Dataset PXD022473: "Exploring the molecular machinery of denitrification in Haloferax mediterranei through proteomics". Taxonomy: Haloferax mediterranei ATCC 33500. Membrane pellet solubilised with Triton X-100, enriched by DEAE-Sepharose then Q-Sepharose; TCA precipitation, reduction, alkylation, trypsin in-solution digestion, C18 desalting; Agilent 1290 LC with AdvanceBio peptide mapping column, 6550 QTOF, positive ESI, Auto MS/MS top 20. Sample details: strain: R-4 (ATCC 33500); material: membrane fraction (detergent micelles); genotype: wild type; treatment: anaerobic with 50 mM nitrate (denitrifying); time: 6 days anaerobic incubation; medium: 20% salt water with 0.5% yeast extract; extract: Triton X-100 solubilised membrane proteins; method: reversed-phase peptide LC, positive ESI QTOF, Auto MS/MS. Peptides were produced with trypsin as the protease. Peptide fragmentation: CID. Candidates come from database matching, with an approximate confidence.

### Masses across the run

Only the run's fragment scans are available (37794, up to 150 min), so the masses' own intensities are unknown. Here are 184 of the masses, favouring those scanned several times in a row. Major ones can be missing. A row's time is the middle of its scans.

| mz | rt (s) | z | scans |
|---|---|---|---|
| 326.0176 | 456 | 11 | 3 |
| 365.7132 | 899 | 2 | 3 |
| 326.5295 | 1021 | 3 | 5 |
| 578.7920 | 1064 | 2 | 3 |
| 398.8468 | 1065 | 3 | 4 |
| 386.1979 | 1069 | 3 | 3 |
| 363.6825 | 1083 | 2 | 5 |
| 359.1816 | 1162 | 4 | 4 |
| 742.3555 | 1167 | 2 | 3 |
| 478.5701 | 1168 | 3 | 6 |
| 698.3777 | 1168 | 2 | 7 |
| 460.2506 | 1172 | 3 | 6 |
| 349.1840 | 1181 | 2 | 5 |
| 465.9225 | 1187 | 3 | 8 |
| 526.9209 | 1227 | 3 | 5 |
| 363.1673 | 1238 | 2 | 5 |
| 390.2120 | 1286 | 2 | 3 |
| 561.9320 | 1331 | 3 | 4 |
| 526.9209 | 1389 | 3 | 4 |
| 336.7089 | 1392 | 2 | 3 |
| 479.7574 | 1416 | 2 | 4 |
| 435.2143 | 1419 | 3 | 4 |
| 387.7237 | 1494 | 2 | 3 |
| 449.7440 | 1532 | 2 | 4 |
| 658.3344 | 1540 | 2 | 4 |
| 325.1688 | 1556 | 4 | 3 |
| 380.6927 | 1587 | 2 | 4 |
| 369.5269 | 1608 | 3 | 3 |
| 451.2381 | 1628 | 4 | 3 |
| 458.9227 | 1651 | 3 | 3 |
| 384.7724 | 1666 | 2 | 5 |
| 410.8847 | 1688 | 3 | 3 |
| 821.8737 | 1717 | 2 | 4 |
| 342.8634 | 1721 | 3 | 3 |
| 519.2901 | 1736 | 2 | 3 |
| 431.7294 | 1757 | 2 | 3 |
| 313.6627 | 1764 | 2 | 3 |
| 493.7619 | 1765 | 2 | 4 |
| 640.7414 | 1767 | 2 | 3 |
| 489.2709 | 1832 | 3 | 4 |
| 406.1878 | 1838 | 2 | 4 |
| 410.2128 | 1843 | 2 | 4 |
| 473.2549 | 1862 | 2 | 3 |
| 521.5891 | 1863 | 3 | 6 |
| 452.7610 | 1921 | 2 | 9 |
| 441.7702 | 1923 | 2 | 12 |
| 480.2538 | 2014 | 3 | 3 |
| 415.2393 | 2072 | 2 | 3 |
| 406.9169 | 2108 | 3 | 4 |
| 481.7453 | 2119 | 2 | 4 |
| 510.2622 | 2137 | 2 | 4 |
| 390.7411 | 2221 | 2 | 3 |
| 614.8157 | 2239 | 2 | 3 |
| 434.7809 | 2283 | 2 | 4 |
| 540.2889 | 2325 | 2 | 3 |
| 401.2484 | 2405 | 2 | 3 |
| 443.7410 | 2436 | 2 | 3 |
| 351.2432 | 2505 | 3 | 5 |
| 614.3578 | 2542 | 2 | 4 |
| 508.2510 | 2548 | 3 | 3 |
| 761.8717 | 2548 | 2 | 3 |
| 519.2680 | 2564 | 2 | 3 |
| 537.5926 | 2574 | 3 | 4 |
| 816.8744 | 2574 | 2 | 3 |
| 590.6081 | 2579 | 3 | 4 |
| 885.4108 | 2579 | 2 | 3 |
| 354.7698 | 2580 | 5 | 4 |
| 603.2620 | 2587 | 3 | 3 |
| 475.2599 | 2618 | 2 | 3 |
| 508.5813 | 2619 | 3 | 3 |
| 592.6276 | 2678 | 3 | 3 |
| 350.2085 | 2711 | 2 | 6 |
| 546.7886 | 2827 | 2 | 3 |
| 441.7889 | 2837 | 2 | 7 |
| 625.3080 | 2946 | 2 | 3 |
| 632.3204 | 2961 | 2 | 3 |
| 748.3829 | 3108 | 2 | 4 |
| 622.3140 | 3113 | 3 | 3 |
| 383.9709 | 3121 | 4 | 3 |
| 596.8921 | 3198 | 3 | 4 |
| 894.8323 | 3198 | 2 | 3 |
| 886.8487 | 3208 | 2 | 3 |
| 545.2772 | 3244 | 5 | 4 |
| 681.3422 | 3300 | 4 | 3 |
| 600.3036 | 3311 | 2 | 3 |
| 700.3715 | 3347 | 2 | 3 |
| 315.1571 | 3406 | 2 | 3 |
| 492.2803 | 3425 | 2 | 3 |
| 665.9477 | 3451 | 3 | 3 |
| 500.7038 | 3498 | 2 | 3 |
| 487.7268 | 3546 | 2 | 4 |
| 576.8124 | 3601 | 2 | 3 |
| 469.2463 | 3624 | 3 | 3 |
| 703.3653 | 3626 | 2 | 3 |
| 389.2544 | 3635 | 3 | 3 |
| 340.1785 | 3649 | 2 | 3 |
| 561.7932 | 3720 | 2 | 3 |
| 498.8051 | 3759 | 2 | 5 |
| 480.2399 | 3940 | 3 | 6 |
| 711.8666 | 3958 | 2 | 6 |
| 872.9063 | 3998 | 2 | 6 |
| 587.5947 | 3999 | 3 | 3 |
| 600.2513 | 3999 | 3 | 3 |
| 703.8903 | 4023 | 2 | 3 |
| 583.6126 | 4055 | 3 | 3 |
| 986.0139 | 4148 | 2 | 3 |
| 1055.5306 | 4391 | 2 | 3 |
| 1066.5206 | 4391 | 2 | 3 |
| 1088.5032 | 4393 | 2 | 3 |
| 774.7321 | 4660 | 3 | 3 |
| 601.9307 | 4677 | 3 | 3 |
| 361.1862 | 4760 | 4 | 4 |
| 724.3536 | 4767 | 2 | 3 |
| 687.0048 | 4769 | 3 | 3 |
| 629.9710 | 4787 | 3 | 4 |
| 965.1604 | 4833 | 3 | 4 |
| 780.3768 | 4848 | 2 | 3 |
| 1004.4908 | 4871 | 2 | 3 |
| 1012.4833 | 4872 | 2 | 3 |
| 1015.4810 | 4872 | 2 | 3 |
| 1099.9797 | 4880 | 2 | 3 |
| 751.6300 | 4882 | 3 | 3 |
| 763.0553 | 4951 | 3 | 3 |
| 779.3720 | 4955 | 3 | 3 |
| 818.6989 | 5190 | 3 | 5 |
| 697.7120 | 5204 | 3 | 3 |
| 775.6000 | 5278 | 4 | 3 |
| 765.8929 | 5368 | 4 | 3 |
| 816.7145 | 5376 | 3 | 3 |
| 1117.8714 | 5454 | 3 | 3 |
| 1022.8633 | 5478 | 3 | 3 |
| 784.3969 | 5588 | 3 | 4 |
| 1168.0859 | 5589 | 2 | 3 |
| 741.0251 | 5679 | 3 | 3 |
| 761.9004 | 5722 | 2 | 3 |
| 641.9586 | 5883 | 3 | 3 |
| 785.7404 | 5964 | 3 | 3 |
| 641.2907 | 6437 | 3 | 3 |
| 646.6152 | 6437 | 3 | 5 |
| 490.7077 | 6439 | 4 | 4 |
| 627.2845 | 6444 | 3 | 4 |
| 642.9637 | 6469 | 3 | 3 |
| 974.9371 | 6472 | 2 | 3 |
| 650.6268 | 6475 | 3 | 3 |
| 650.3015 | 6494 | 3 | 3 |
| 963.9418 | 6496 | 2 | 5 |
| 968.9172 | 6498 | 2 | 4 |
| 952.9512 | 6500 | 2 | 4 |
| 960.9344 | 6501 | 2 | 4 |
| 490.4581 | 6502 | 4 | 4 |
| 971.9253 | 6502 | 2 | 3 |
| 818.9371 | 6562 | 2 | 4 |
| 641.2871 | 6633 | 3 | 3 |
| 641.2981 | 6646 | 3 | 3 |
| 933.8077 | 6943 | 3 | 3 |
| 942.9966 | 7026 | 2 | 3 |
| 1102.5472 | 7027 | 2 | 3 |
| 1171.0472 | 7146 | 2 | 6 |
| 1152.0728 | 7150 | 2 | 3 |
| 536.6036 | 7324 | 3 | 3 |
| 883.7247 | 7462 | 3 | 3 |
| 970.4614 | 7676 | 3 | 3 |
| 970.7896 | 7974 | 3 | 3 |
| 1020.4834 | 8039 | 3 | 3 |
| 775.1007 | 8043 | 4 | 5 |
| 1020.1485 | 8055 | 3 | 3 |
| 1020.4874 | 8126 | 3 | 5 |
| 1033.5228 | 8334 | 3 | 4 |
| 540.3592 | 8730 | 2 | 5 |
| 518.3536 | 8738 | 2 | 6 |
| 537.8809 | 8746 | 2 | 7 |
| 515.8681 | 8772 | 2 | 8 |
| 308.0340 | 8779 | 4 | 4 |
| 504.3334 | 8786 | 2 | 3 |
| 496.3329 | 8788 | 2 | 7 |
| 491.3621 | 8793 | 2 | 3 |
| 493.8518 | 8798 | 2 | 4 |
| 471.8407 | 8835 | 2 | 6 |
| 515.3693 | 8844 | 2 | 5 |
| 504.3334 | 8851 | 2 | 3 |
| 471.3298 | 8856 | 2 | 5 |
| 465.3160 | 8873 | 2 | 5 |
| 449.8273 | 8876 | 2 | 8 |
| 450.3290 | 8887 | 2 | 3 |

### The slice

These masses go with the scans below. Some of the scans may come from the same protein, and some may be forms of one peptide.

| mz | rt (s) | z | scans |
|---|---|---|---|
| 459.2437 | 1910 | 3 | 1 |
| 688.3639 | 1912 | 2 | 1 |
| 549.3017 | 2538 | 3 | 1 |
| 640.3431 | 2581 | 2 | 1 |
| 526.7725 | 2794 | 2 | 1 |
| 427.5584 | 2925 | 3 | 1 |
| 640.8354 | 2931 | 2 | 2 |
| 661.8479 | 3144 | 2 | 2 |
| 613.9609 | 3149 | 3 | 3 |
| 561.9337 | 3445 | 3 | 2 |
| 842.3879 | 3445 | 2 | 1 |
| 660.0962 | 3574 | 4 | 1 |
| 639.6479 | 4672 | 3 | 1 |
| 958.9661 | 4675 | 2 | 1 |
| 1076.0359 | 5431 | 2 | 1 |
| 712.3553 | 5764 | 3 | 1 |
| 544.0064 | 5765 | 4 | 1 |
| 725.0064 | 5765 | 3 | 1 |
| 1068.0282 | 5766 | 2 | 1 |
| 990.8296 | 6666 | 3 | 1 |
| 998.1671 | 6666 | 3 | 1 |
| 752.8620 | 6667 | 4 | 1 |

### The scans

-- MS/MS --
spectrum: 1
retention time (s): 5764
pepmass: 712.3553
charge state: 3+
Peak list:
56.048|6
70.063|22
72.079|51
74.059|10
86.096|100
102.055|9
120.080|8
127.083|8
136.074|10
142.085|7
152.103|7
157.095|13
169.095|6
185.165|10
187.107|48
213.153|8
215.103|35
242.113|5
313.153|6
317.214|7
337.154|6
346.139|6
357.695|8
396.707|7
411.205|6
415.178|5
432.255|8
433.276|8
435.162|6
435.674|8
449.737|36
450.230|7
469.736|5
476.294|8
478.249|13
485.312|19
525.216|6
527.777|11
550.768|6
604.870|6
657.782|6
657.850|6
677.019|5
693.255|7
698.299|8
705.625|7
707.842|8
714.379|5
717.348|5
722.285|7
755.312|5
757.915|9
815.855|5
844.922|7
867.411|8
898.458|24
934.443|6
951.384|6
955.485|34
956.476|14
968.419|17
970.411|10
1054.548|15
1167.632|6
Interpretation: DVMFNDFVIVGPSNDPAGIK 0.99
Annotated peaks: 70.063 (imm. P) | 72.079 (imm. V) | 74.059 (y1++) | 86.096 (imm. L/I) | 120.080 (imm. F) | 187.107 (a2+) | 215.103 (b2+) | 242.113 (int GPS) | 317.214 (y3+) | 346.139 (b3+) | 357.695 (y7++) | 449.737 (y9++) | 469.736 (y10-NH3++) | 478.249 (y10++) | 485.312 (y5+) | 527.777 (y11++) | 714.379 (y7+) | 722.285 (b6+) | 898.458 (y9+) | 951.384 (b8-NH3+) | 955.485 (y10+) | 968.419 (b8+) | 1054.548 (y11+) | 1167.632 (y12+)

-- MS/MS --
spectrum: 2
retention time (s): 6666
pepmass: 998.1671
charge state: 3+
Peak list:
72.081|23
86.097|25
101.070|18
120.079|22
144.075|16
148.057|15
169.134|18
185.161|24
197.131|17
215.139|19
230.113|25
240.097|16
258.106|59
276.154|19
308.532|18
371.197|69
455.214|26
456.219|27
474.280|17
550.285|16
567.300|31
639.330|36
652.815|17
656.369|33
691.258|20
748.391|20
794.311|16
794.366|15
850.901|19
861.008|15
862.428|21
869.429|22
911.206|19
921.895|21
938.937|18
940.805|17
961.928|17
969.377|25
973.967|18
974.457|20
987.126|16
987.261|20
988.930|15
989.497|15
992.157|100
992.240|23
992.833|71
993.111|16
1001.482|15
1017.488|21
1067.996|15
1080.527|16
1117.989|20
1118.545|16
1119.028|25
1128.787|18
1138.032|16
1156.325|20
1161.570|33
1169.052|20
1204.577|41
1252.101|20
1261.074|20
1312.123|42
Interpretation: QELTLATTTSTYDTGLLDALNPVFEEK, carrying a sodium ion in place of a proton (+21.982 Da) at an undetermined site 0.40; other 0.60
Annotated peaks: 72.081 (imm. V) | 86.097 (imm. L/I) | 101.070 (a1+) | 120.079 (imm. F) | 215.139 (int LT) | 230.113 (a2+) | 240.097 (b2-H2O+) | 258.106 (b2+) | 276.154 (y2+) | 371.197 (b3+) | 455.214 (b4-NH3+) | 639.330 (b6-NH3+) | 656.369 (b6+) | 748.391 (y6+) | 862.428 (y7+) | 973.967 (y17++) | 992.157 (prec-H2O+++) | 1017.488 (y18++) | 1067.996 (y19++) | 1118.545 (y20++) | 1161.570 (y10+) | 1169.052 (y21++) | 1204.577 (y22++) | 1252.101 (y23-H2O++)

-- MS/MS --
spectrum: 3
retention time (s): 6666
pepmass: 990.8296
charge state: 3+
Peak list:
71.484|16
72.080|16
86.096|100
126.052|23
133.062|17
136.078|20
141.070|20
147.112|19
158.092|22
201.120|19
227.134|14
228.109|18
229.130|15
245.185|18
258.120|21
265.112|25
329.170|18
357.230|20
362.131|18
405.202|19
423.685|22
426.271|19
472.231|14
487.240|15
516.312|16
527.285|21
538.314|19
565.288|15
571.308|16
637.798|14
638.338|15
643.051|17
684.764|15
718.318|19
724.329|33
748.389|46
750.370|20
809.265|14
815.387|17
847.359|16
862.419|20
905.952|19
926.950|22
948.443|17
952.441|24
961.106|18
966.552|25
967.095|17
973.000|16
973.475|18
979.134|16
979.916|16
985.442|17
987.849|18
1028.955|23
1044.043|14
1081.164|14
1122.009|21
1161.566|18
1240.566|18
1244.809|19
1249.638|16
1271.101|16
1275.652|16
Interpretation: QELTLATTTSTYDTGLLDALNPVFEEK 0.60; other 0.40
Annotated peaks: 72.080 (imm. V) | 86.096 (imm. L/I) | 136.078 (imm. Y) | 147.112 (y1+) | 405.202 (y3+) | 472.231 (b4+) | 638.338 (b6-H2O+) | 748.389 (y6+) | 862.419 (y7+) | 1161.566 (y10+)

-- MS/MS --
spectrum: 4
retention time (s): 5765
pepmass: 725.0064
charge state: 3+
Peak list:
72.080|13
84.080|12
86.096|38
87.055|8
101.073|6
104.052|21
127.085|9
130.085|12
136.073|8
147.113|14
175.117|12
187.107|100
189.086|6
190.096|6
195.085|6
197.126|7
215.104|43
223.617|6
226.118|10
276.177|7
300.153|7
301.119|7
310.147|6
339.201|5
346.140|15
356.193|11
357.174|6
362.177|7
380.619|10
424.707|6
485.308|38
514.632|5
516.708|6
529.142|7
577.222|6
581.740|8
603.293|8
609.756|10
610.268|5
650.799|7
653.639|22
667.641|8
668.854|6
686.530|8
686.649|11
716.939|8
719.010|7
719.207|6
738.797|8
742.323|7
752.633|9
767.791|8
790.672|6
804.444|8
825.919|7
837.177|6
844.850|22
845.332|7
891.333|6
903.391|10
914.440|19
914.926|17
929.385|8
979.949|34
Interpretation: no reliable match

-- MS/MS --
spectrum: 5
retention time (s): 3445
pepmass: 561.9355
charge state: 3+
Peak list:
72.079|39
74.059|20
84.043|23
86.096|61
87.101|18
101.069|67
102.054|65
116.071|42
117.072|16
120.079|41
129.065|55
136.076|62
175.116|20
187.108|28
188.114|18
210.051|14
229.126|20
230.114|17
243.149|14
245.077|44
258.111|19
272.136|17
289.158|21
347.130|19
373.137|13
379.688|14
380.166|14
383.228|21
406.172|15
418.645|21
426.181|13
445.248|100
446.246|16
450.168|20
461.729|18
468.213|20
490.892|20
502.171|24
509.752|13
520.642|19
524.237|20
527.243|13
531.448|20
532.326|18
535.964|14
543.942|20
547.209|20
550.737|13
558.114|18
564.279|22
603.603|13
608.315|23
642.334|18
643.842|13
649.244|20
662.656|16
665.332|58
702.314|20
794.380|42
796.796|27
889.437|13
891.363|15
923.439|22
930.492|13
Interpretation: GAEDEFLQEGYGVNR 0.90
Annotated peaks: 72.079 (imm. V) | 84.043 (imm. E-H2O) | 86.096 (imm. L/I) | 102.054 (imm. E) | 120.079 (imm. F) | 129.065 (b2+) | 136.076 (imm. Y) | 175.116 (y1+) | 230.114 (a3+) | 245.077 (int ED) | 258.111 (b3+) | 272.136 (y2-NH3+) | 289.158 (y2+) | 373.137 (b4+) | 445.248 (y4+) | 461.729 (y8++) | 502.171 (b5+) | 509.752 (y9-NH3++) | 608.315 (y5+) | 649.244 (b6+) | 665.332 (y6+) | 794.380 (y7+)

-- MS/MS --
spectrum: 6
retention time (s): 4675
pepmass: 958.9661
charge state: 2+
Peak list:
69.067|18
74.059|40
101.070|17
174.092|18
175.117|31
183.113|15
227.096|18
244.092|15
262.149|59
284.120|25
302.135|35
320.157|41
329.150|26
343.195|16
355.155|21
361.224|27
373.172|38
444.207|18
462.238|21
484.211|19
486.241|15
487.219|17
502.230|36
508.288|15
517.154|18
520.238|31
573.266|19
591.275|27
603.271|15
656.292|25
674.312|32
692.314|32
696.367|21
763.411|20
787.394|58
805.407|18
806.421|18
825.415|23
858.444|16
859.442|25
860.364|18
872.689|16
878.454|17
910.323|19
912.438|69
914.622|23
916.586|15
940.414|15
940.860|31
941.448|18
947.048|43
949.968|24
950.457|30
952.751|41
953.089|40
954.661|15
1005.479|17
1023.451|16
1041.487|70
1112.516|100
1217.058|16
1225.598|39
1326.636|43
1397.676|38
Interpretation: ATEAFATIAESESTFVSR 0.99
Annotated peaks: 74.059 (imm. T) | 175.117 (y1+) | 262.149 (y2+) | 284.120 (b3-H2O+) | 302.135 (b3+) | 320.157 (int FAT) | 355.155 (b4-H2O+) | 361.224 (y3+) | 373.172 (b4+) | 502.230 (b5-H2O+) | 508.288 (y4+) | 520.238 (b5+) | 573.266 (b6-H2O+) | 591.275 (b6+) | 674.312 (b7-H2O+) | 692.314 (b7+) | 696.367 (y6+) | 787.394 (b8-H2O+) | 805.407 (b8+) | 825.415 (y7+) | 858.444 (b9-H2O+) | 912.438 (y8+) | 949.968 (prec-H2O++) | 950.457 (prec-NH3++) | 1005.479 (b10+) | 1041.487 (y9+) | 1112.516 (y10+) | 1225.598 (y11+) | 1326.636 (y12+) | 1397.676 (y13+)

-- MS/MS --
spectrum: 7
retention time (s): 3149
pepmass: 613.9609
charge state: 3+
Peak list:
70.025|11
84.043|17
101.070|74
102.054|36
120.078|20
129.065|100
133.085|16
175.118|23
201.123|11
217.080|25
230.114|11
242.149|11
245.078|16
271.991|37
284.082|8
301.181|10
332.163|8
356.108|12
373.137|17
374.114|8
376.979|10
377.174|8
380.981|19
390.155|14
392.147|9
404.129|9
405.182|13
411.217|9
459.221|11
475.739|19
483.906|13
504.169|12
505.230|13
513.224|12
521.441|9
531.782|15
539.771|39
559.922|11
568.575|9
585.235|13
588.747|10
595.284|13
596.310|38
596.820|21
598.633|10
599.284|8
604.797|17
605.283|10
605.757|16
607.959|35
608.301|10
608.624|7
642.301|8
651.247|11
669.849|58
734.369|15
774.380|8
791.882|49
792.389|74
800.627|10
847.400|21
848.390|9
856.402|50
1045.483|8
Compared with scan 5, the neutral mass is about 156.08 Da heavier. Shared peaks include that scan's b2+, b4+ and y1+. Moved by the same mass, divided by the ion's charge: scan 5's y8++ to 539.771 (y9++ here).
Interpretation: GAEDEFLQEGYGVNRR 0.99
Annotated peaks: 84.043 (imm. E-H2O) | 101.070 (a2+) | 102.054 (imm. E) | 129.065 (b2+) | 175.118 (y1+) | 217.080 (int ED-CO) | 230.114 (a3+) | 242.149 (int LQ) | 245.078 (int ED) | 301.181 (y5++) | 373.137 (b4+) | 392.147 (int DEF) | 411.217 (y7++) | 475.739 (y8++) | 505.230 (int DEFL) | 539.771 (y9++) | 596.310 (y10++) | 607.959 (prec-H2O+++) | 669.849 (y11++) | 734.369 (y12++) | 791.882 (y13++) | 792.389 (y13++ 13C) | 847.400 (y14-H2O++) | 856.402 (y14++)

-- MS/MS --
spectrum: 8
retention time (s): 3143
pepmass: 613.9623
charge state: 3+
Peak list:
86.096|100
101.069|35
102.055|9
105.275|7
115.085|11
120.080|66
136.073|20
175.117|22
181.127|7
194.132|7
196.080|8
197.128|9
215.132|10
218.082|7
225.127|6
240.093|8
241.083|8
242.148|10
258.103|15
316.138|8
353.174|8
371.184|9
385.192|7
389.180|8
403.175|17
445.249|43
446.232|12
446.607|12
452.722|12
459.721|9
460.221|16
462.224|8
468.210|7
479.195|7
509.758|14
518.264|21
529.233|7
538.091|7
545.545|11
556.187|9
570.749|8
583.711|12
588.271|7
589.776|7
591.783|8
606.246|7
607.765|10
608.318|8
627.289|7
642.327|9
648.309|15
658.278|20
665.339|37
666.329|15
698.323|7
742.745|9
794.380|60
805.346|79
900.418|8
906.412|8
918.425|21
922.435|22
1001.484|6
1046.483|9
Relative to scan 5, this peptide measures about 156.08 Da heavier. Shared peaks include scan 5's y1+, y4+, y5+, y6+ and y7+.
Interpretation: RGAEDEFLQEGYGVNR 0.99
Annotated peaks: 86.096 (imm. L/I) | 101.069 (imm. Q) | 102.055 (imm. E) | 120.080 (imm. F) | 136.073 (imm. Y) | 175.117 (y1+) | 242.148 (int LQ) | 389.180 (y7-NH3++) | 403.175 (b7++) | 445.249 (y4+) | 452.722 (y8-H2O++) | 459.721 (b8++) | 509.758 (y9-NH3++) | 518.264 (y9++) | 529.233 (b5+) | 588.271 (b10++) | 607.765 (b11-H2O++) | 608.318 (y5+) | 648.309 (y6-NH3+) | 658.278 (b6+) | 665.339 (y6+) | 698.323 (b12++) | 794.380 (y7+) | 805.346 (b7+) | 900.418 (b8-H2O+) | 918.425 (b8+) | 922.435 (y8+) | 1046.483 (b9+)

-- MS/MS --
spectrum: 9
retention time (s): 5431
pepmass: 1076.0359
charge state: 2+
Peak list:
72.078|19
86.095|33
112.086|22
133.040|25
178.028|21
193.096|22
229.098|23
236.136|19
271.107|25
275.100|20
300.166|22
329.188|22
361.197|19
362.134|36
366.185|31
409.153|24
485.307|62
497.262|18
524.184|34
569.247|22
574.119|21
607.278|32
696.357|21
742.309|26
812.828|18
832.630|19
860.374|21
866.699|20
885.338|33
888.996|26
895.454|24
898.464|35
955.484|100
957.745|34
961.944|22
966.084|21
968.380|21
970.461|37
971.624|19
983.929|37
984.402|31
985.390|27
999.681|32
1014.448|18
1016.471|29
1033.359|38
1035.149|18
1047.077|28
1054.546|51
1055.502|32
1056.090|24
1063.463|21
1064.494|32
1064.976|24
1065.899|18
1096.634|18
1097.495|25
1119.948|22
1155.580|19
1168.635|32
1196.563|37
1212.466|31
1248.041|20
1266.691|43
Compared with scan 1, the neutral mass is about 16.01 Da heavier. The peaks in common include scan 1's y5+, y9+, y10+ and y11+.
Interpretation: DVM(+15.99)FNDFVIVGPSNDPAGIK 0.90
Annotated peaks: 72.078 (imm. V) | 86.095 (imm. L/I) | 362.134 (b3+) | 409.153 (int M(+15.99)FN) | 485.307 (y5+) | 696.357 (y7-H2O+) | 885.338 (b7+) | 895.454 (y17++) | 898.464 (y9+) | 955.484 (y10+) | 984.402 (b8+) | 1054.546 (y11+) | 1097.495 (b9+) | 1196.563 (b10+) | 1266.691 (y13+)

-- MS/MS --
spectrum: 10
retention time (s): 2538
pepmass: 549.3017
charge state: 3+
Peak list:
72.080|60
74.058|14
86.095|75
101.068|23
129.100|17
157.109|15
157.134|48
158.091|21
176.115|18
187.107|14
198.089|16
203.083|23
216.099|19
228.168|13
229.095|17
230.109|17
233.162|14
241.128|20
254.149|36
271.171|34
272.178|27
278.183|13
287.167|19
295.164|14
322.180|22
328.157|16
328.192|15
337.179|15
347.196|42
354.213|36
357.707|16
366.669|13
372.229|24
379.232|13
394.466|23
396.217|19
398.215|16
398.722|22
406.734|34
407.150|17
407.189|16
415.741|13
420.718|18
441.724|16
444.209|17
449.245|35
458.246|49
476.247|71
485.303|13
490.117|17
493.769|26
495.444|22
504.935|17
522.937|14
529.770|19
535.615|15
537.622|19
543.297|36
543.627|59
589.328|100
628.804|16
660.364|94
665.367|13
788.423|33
Interpretation: VK(+43.01)TISQGTGAAIETAR 0.25; (+43.01)-VKTISQGTGAAIETAR 0.10; other 0.65
Annotated peaks under the best match: 72.080 (imm. V) | 86.095 (imm. L/I) | 157.109 (y1-H2O+) | 158.091 (y1-NH3+) | 216.099 (int SQ) | 254.149 (b2-NH3+) | 295.164 (y5++) | 322.180 (y6-NH3++) | 354.213 (b3-H2O+) | 372.229 (b3+) | 449.245 (b9-H2O++) | 458.246 (b9++) | 476.247 (y4+) | 485.303 (b4+) | 493.769 (b10++) | 543.297 (prec-H2O+++) | 543.627 (prec-NH3+++) | 589.328 (y5+) | 660.364 (y6+) | 788.423 (y8+)

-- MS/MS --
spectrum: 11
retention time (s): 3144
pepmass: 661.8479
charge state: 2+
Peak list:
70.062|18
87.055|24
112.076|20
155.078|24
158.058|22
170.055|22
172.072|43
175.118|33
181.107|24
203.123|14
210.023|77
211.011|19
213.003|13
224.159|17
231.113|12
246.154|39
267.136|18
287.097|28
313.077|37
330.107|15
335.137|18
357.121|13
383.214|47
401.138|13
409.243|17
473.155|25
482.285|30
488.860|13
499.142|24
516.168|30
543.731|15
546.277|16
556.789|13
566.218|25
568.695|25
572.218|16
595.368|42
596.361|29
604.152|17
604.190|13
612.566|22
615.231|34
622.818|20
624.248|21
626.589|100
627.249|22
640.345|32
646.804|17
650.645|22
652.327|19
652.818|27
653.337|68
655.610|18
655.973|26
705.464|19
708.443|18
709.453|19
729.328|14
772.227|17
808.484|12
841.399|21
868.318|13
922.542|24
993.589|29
Interpretation: (+43.01)-NGDADVILVHAR 0.75; other 0.25
Annotated peaks: 87.055 (imm. N) | 158.058 (b1+) | 175.118 (y1+) | 246.154 (y2+) | 313.077 (b3-NH3+) | 330.107 (b3+) | 383.214 (y3+) | 401.138 (b4+) | 482.285 (y4+) | 499.142 (b5-NH3+) | 516.168 (b5+) | 595.368 (y5+) | 615.231 (b6+) | 653.337 (prec-NH3++) | 708.443 (y6+) | 841.399 (b8+) | 922.542 (y8+) | 993.589 (y9+)

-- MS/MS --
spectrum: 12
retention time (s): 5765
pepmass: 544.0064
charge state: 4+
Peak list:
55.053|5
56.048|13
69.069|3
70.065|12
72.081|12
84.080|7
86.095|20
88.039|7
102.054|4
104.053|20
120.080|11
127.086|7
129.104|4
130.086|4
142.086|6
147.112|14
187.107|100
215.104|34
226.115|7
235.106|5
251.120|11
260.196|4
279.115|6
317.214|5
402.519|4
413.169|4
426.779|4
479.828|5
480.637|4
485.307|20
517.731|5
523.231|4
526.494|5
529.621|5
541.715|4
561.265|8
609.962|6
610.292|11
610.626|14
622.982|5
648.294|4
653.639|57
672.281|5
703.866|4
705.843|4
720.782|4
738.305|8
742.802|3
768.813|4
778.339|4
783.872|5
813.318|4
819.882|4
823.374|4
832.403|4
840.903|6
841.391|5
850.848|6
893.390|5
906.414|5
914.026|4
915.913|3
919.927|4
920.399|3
Interpretation: DVMFNDFVIVGPSNDPAGIK and a calcium ion in place of two protons (+37.947 Da), position not fixed by the fragments 0.40; other 0.60
Annotated peaks: 70.065 (imm. P) | 72.081 (imm. V) | 84.080 (imm. K-NH3) | 86.095 (imm. L/I) | 88.039 (a1+) | 104.053 (imm. M) | 120.080 (imm. F) | 130.086 (y1-NH3+) | 147.112 (y1+) | 187.107 (a2+) | 215.104 (b2+) | 251.120 (int MF-CO) | 260.196 (y2+) | 279.115 (int MF) | 317.214 (y3+) | 485.307 (y5+) | 783.872 (y15++) | 840.903 (y16++)

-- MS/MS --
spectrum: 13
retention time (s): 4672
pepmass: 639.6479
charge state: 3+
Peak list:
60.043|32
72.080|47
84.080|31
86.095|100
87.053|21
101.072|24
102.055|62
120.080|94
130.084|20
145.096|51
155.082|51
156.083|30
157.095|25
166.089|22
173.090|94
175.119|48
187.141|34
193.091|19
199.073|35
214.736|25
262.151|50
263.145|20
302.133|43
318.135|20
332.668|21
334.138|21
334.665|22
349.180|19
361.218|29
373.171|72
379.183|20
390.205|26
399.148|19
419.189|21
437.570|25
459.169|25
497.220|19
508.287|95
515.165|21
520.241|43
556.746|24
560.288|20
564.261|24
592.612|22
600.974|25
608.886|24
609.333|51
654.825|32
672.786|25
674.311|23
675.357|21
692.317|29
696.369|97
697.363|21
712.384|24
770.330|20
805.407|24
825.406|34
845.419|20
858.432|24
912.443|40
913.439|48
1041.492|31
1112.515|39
The same neutral mass as scan 6, at another charge and at about the same time. The peaks in common include that scan's y2+, y3+, y4+, y6+, y7+, y8+, y9+ and y10+.
Interpretation: ATEAFATIAESESTFVSR 0.99
Annotated peaks: 72.080 (imm. V) | 86.095 (imm. L/I) | 102.055 (imm. E) | 120.080 (imm. F) | 145.096 (a2+) | 155.082 (b2-H2O+) | 173.090 (b2+) | 175.119 (y1+) | 262.151 (y2+) | 302.133 (b3+) | 361.218 (y3+) | 373.171 (b4+) | 419.189 (int EAFA) | 508.287 (y4+) | 520.241 (b5+) | 609.333 (y5+) | 654.825 (y12-H2O++) | 674.311 (b7-H2O+) | 692.317 (b7+) | 696.369 (y6+) | 805.407 (b8+) | 825.406 (y7+) | 858.432 (b9-H2O+) | 912.443 (y8+) | 1041.492 (y9+) | 1112.515 (y10+)

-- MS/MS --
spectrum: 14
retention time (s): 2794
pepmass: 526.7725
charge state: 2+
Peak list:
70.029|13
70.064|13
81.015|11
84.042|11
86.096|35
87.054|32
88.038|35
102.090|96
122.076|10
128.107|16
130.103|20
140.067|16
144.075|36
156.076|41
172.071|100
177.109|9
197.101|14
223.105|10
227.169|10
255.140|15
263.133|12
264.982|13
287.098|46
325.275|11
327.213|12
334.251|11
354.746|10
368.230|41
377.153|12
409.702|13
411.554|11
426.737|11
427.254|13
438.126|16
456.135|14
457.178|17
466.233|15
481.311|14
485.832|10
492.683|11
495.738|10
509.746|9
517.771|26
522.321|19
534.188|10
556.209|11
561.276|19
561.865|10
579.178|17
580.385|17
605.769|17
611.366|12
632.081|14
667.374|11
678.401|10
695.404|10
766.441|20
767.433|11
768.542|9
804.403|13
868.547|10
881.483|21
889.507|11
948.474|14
Interpretation: NGDADVILVH 0.99
Annotated peaks: 86.096 (imm. L/I) | 87.054 (a1+) | 88.038 (imm. D) | 144.075 (a2+) | 156.076 (y1+) | 172.071 (b2+) | 255.140 (y2+) | 287.098 (b3+) | 368.230 (y3+) | 456.135 (b5-NH3+) | 481.311 (y4+) | 517.771 (prec-H2O++) | 580.385 (y5+) | 695.404 (y6+) | 766.441 (y7+) | 881.483 (y8+)

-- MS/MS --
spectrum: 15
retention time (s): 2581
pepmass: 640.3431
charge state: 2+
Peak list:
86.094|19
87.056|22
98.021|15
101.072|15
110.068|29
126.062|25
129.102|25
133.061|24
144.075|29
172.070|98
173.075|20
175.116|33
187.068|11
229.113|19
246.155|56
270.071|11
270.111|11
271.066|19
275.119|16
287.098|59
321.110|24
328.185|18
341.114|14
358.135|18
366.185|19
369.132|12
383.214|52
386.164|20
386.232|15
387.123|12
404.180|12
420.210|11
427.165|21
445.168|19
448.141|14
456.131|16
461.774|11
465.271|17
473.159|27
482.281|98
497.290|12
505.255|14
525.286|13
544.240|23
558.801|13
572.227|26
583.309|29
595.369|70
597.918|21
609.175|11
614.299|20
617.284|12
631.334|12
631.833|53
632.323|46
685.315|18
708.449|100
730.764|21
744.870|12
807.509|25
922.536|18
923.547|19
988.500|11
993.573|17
Against scan 14, this peptide measures about 227.14 Da heavier. The peaks in common include that scan's b2+ and b3+. Moved by the same mass: scan 14's y1+ to 383.214 (y3+ here), y2+ to 482.281 (y4+ here), y3+ to 595.369 (y5+ here), y4+ to 708.449 (y6+ here), y5+ to 807.509 (y7+ here).
Interpretation: NGDADVILVHAR 0.99
Annotated peaks: 86.094 (imm. L/I) | 87.056 (a1+) | 110.068 (imm. H) | 144.075 (a2+) | 172.070 (b2+) | 173.075 (b2+ 13C) | 175.116 (y1+) | 187.068 (int DA) | 246.155 (y2+) | 270.071 (b3-NH3+) | 287.098 (b3+) | 328.185 (int DVI) | 341.114 (b4-NH3+) | 358.135 (b4+) | 366.185 (y3-NH3+) | 383.214 (y3+) | 445.168 (a5+) | 456.131 (b5-NH3+) | 461.774 (y8++) | 473.159 (b5+) | 482.281 (y4+) | 497.290 (y9++) | 572.227 (b6+) | 583.309 (y11++) | 595.369 (y5+) | 631.334 (prec-H2O++) | 631.833 (prec-NH3++) | 685.315 (b7+) | 708.449 (y6+) | 807.509 (y7+) | 922.536 (y8+) | 923.547 (y8+ 13C) | 993.573 (y9+)

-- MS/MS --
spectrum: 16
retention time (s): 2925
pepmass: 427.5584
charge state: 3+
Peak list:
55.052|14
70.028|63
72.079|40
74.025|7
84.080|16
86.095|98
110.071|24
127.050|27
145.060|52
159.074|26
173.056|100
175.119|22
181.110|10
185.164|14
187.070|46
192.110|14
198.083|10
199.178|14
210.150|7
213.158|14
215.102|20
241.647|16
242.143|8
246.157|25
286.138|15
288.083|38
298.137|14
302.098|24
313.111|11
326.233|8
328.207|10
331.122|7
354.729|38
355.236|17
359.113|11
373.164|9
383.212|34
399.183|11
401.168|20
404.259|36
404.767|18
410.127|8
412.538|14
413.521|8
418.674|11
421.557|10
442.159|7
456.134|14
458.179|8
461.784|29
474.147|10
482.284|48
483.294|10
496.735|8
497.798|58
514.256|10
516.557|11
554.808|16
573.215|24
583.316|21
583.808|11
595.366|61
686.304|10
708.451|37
Relative to scan 15, the neutral mass is about 0.98 Da heavier. Shared peaks include that scan's y1+, y2+, y3+, y4+, y5+, y6+, y8++ and y11++. Moved by the same mass: that scan's b2+ to 173.056, b3+ to 288.083, b4+ to 359.113, b5+ to 474.147, b6+ to 573.215.
Interpretation: N(+0.98)GDADVILVHAR 0.99
Annotated peaks: 72.079 (imm. V) | 86.095 (imm. L/I) | 110.071 (imm. H) | 145.060 (a2+) | 173.056 (b2+) | 175.119 (y1+) | 185.164 (int VI-CO) | 187.070 (int DA) | 192.110 (y3++) | 213.158 (int VI) | 215.102 (int DV) | 241.647 (y4++) | 246.157 (y2+) | 286.138 (int ADV) | 288.083 (b3+) | 302.098 (int DAD) | 331.122 (a4+) | 354.729 (y6++) | 359.113 (b4+) | 383.212 (y3+) | 401.168 (int DADV) | 404.259 (y7++) | 421.557 (prec-H2O+++) | 456.134 (b5-H2O+) | 461.784 (y8++) | 474.147 (b5+) | 482.284 (y4+) | 554.808 (y10++) | 573.215 (b6+) | 583.316 (y11++) | 595.366 (y5+) | 686.304 (b7+) | 708.451 (y6+)

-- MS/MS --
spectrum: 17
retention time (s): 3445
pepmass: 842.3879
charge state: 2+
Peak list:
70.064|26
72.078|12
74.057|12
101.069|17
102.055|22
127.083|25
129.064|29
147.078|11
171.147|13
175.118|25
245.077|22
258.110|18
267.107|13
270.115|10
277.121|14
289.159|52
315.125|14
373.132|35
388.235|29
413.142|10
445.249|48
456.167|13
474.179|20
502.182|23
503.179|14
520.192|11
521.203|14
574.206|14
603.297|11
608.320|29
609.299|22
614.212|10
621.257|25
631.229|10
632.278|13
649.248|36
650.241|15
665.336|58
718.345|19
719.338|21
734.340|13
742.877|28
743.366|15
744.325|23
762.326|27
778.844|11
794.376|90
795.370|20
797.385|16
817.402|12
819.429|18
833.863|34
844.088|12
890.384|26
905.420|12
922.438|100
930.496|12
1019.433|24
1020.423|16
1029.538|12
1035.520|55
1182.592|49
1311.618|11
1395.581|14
The same neutral mass as scan 5, at another charge and at about the same time. Recurring here: that scan's b5+, b6+, y1+, y2+, y4+, y5+, y6+ and y7+.
Interpretation: GAEDEFLQEGYGVNR 0.99
Annotated peaks: 72.078 (imm. V) | 101.069 (a2+) | 102.055 (imm. E) | 129.064 (b2+) | 175.118 (y1+) | 245.077 (int ED) | 258.110 (b3+) | 289.159 (y2+) | 373.132 (b4+) | 388.235 (y3+) | 445.249 (y4+) | 474.179 (a5+) | 502.182 (b5+) | 608.320 (y5+) | 631.229 (b6-H2O+) | 649.248 (b6+) | 665.336 (y6+) | 744.325 (b7-H2O+) | 762.326 (b7+) | 794.376 (y7+) | 833.863 (prec-NH3++) | 890.384 (b8+) | 905.420 (y8-NH3+) | 922.438 (y8+) | 1019.433 (b9+) | 1035.520 (y9+) | 1182.592 (y10+) | 1311.618 (y11+) | 1395.581 (b13+)

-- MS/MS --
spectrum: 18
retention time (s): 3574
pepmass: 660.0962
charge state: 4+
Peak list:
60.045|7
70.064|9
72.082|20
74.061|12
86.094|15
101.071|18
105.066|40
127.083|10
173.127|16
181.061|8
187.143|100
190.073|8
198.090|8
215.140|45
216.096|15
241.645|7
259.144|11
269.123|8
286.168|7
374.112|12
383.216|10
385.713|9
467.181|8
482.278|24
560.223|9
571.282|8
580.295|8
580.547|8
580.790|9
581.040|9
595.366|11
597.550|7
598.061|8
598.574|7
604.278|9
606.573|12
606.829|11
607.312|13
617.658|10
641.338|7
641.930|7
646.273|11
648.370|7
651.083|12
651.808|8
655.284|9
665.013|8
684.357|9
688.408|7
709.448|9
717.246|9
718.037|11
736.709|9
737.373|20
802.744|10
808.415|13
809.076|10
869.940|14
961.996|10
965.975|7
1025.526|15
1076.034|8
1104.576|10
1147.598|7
Compared with scan 16, the neutral mass is about 1356.70 Da heavier. The peaks in common include scan 16's y3+, y4+, y4++ and y5+.
Interpretation: TISQGTGAAIETARN(+0.98)GDADVILVHAR 0.60; other 0.40
Annotated peaks: 60.045 (imm. S) | 72.082 (imm. V) | 74.061 (a1+) | 86.094 (imm. L/I) | 101.071 (imm. Q) | 187.143 (a2+) | 215.140 (b2+) | 216.096 (int GTG) | 241.645 (y4++) | 383.216 (y3+) | 482.278 (y4+) | 571.282 (b6-NH3+) | 595.366 (y5+) | 617.658 (y17+++) | 641.338 (y18+++) | 665.013 (y19+++) | 736.709 (y22+++) | 808.415 (y24+++) | 1025.526 (y20++) | 1104.576 (y22++)

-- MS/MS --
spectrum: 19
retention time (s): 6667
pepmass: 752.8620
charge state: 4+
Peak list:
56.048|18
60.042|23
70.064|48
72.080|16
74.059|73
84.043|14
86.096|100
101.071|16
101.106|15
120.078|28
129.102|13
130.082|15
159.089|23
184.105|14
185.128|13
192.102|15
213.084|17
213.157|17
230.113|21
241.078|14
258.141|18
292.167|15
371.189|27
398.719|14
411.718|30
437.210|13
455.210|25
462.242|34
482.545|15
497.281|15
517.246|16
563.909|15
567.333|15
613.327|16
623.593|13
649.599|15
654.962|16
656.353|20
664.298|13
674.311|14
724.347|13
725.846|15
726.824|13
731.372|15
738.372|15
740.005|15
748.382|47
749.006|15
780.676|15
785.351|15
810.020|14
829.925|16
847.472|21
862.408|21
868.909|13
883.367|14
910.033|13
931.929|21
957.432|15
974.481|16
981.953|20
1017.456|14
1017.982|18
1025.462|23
Interpretation: QELTLATTTSTYDTGLLDALNPVFEEK + a calcium ion in place of two protons (+37.947 Da) (site open) 0.40; other 0.60
Annotated peaks: 70.064 (imm. P) | 72.080 (imm. V) | 74.059 (y1++) | 84.043 (imm. E-H2O) | 86.096 (imm. L/I) | 101.071 (a1+) | 101.106 (imm. K) | 120.078 (imm. F) | 129.102 (y1-H2O+) | 230.113 (a2+) | 241.078 (b2-NH3+) | 258.141 (y2-H2O+) | 371.189 (b3+) | 455.210 (b4-NH3+) | 656.353 (b6+) | 748.382 (y6+) | 981.953 (y17++) | 1025.462 (y18++)

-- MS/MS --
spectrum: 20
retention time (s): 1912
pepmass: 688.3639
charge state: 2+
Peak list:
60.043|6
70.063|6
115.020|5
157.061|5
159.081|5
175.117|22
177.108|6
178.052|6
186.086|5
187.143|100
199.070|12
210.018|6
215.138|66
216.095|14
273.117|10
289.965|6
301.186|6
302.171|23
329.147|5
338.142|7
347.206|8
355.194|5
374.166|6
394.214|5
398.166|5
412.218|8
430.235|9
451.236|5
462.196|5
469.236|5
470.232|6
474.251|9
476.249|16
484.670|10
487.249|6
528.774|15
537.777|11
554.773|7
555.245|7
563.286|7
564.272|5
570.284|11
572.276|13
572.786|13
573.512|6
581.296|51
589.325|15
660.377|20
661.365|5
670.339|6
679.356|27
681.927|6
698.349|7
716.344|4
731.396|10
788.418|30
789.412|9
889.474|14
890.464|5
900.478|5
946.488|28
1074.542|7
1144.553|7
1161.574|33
Interpretation: TISQGTGAAIETAR 0.99
Annotated peaks: 60.043 (imm. S) | 175.117 (y1+) | 186.086 (int QG) | 187.143 (a2+) | 215.138 (b2+) | 216.095 (int SQ) | 273.117 (int SQG) | 302.171 (b3+) | 347.206 (y3+) | 374.166 (int SQGT) | 412.218 (b4-H2O+) | 430.235 (b4+) | 469.236 (b5-H2O+) | 470.232 (b5-NH3+) | 476.249 (y4+) | 487.249 (b5+) | 528.774 (y11-H2O++) | 537.777 (y11++) | 570.284 (b6-H2O+) | 572.786 (y12-NH3++) | 581.296 (y12++) | 589.325 (y5+) | 660.377 (y6+) | 679.356 (prec-H2O++) | 698.349 (b8-H2O+) | 716.344 (b8+) | 731.396 (y7+) | 788.418 (y8+) | 889.474 (y9+) | 900.478 (b10+) | 946.488 (y10+) | 1074.542 (y11+) | 1144.553 (y12-NH3+) | 1161.574 (y12+)

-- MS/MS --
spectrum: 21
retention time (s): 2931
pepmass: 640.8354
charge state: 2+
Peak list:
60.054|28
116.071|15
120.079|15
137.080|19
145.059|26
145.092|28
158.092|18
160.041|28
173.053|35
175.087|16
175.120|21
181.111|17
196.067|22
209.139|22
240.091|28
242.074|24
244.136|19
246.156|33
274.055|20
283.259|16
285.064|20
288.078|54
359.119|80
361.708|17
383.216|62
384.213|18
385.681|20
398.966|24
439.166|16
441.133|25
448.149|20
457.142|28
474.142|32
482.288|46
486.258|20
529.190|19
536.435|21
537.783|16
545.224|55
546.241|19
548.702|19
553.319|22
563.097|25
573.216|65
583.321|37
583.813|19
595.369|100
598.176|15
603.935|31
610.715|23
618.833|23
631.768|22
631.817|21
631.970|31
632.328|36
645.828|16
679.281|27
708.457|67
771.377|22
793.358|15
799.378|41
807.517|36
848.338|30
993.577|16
Same neutral mass as scan 16, in a different charge state and at about the same time. Shared peaks include scan 16's b6+, y1+, y2+, y3+, y4+, y5+, y6+ and y11++.
Interpretation: N(+0.98)GDADVILVHAR 0.99
Annotated peaks: 145.059 (a2+) | 158.092 (y1-NH3+) | 173.053 (b2+) | 175.120 (y1+) | 246.156 (y2+) | 288.078 (b3+) | 359.119 (b4+) | 383.216 (y3+) | 474.142 (b5+) | 482.288 (y4+) | 573.216 (b6+) | 583.321 (y11++) | 595.369 (y5+) | 631.817 (prec-H2O++) | 632.328 (prec-NH3++) | 708.457 (y6+) | 799.378 (b8+) | 807.517 (y7+) | 993.577 (y9+)

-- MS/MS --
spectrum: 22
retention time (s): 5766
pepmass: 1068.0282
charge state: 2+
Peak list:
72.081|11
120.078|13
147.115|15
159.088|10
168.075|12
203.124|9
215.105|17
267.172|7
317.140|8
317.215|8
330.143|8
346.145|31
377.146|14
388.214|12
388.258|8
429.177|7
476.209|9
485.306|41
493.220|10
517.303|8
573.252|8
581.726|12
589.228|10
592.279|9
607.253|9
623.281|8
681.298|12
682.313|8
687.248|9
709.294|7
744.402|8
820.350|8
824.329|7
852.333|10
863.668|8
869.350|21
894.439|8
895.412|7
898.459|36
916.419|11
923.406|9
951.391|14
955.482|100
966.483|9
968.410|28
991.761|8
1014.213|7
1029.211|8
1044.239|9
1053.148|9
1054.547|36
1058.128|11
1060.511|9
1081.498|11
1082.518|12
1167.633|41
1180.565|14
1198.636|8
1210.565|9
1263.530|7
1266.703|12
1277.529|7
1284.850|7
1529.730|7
The same neutral mass as scan 1, in a different charge state and at about the same time. The peaks in common include scan 1's b3+, b8+, y3+, y5+, y9+, y10+, y11+ and y12+.
Interpretation: DVMFNDFVIVGPSNDPAGIK 0.99
Annotated peaks: 72.081 (imm. V) | 120.078 (imm. F) | 147.115 (y1+) | 215.105 (b2+) | 317.215 (y3+) | 346.145 (b3+) | 377.146 (int FND) | 388.258 (y4+) | 476.209 (int NDFV) | 485.306 (y5+) | 493.220 (b4+) | 607.253 (b5+) | 852.333 (b7-NH3+) | 869.350 (b7+) | 898.459 (y9+) | 951.391 (b8-NH3+) | 955.482 (y10+) | 968.410 (b8+) | 1054.547 (y11+) | 1081.498 (b9+) | 1167.633 (y12+) | 1180.565 (b10+) | 1266.703 (y13+)

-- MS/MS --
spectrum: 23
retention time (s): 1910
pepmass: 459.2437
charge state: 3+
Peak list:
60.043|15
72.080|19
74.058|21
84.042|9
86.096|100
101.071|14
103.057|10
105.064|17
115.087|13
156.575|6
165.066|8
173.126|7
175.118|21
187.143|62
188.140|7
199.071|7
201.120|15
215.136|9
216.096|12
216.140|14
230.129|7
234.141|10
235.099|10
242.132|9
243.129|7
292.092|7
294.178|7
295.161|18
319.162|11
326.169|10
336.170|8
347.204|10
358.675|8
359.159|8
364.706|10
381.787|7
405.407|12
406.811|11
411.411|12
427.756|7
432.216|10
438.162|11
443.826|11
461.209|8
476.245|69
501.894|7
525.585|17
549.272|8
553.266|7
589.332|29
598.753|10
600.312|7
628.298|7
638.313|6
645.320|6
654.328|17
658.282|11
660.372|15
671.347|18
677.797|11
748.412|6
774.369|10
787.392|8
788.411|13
The same neutral mass as scan 20, in a different charge state and at about the same time. The peaks in common include scan 20's b2+, y1+, y3+, y4+, y5+, y6+ and y8+.
Interpretation: TISQGTGAAIETAR 0.99
Annotated peaks: 60.043 (imm. S) | 86.096 (imm. L/I) | 101.071 (imm. Q) | 175.118 (y1+) | 187.143 (a2+) | 215.136 (b2+) | 216.096 (int GTG) | 347.204 (y3+) | 476.245 (y4+) | 589.332 (y5+) | 628.298 (b7-NH3+) | 645.320 (b7+) | 660.372 (y6+) | 787.392 (b9+) | 788.411 (y8+)

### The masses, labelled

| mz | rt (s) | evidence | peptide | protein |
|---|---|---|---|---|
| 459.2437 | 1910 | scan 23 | TISQGTGAAIETAR | Molybdate transport protein (I3R615) |
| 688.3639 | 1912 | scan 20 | TISQGTGAAIETAR | Molybdate transport protein (I3R615) |
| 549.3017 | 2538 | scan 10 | VK(+43.01)TISQGTGAAIETAR (only a guess) | Molybdate transport protein (I3R615), if the peptide is right |
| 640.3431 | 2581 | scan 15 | NGDADVILVHAR | Molybdate transport protein (I3R615) |
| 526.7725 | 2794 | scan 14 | NGDADVILVH | Molybdate transport protein (I3R615) |
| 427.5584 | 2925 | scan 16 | N(+0.98)GDADVILVHAR | Molybdate transport protein (I3R615) |
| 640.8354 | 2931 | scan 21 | N(+0.98)GDADVILVHAR | Molybdate transport protein (I3R615) |
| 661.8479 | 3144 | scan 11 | (+43.01)-NGDADVILVHAR (uncertain) | Molybdate transport protein (I3R615), if the peptide is right |
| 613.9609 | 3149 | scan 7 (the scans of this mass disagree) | GAEDEFLQEGYGVNRR | Molybdate transport protein (I3R615) |
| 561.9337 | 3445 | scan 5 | GAEDEFLQEGYGVNR | Molybdate transport protein (I3R615) |
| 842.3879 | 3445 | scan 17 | GAEDEFLQEGYGVNR | Molybdate transport protein (I3R615) |
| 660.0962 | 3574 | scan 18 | TISQGTGAAIETARN(+0.98)GDADVILVHAR (uncertain) | Molybdate transport protein (I3R615), if the peptide is right |
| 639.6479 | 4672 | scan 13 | ATEAFATIAESESTFVSR | Molybdate transport protein (I3R615) |
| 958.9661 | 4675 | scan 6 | ATEAFATIAESESTFVSR | Molybdate transport protein (I3R615) |
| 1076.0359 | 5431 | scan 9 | DVM(+15.99)FNDFVIVGPSNDPAGIK | Molybdate transport protein (I3R615) |
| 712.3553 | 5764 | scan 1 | DVMFNDFVIVGPSNDPAGIK | Molybdate transport protein (I3R615) |
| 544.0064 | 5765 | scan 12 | DVMFNDFVIVGPSNDPAGIK with a calcium ion in place of two protons (+37.947 Da); the site is not settled (only a guess) | Molybdate transport protein (I3R615), if the peptide is right |
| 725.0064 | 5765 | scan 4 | unknown | - |
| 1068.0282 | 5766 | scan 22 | DVMFNDFVIVGPSNDPAGIK | Molybdate transport protein (I3R615) |
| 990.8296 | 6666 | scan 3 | QELTLATTTSTYDTGLLDALNPVFEEK (uncertain) | Molybdate transport protein (I3R615), if the peptide is right |
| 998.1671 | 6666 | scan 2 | QELTLATTTSTYDTGLLDALNPVFEEK plus a sodium ion in place of a proton (+21.982 Da), site not determined (only a guess) | Molybdate transport protein (I3R615), if the peptide is right |
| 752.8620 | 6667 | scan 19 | QELTLATTTSTYDTGLLDALNPVFEEK plus a calcium ion in place of two protons (+37.947 Da), site not determined (only a guess) | Molybdate transport protein (I3R615), if the peptide is right |

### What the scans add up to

- Scans 1, 5, 6, 7, 8, 9, 13, 14, 15, 16, 17, 20, 21, 22 and 23: 8 peptides of Molybdate transport protein (HFX_1982, I3R615). These scans cover residues 88-149 and 154-171 of its 351 residues. Scans 2, 3, 10, 11, 12, 18 and 19 may belong here too.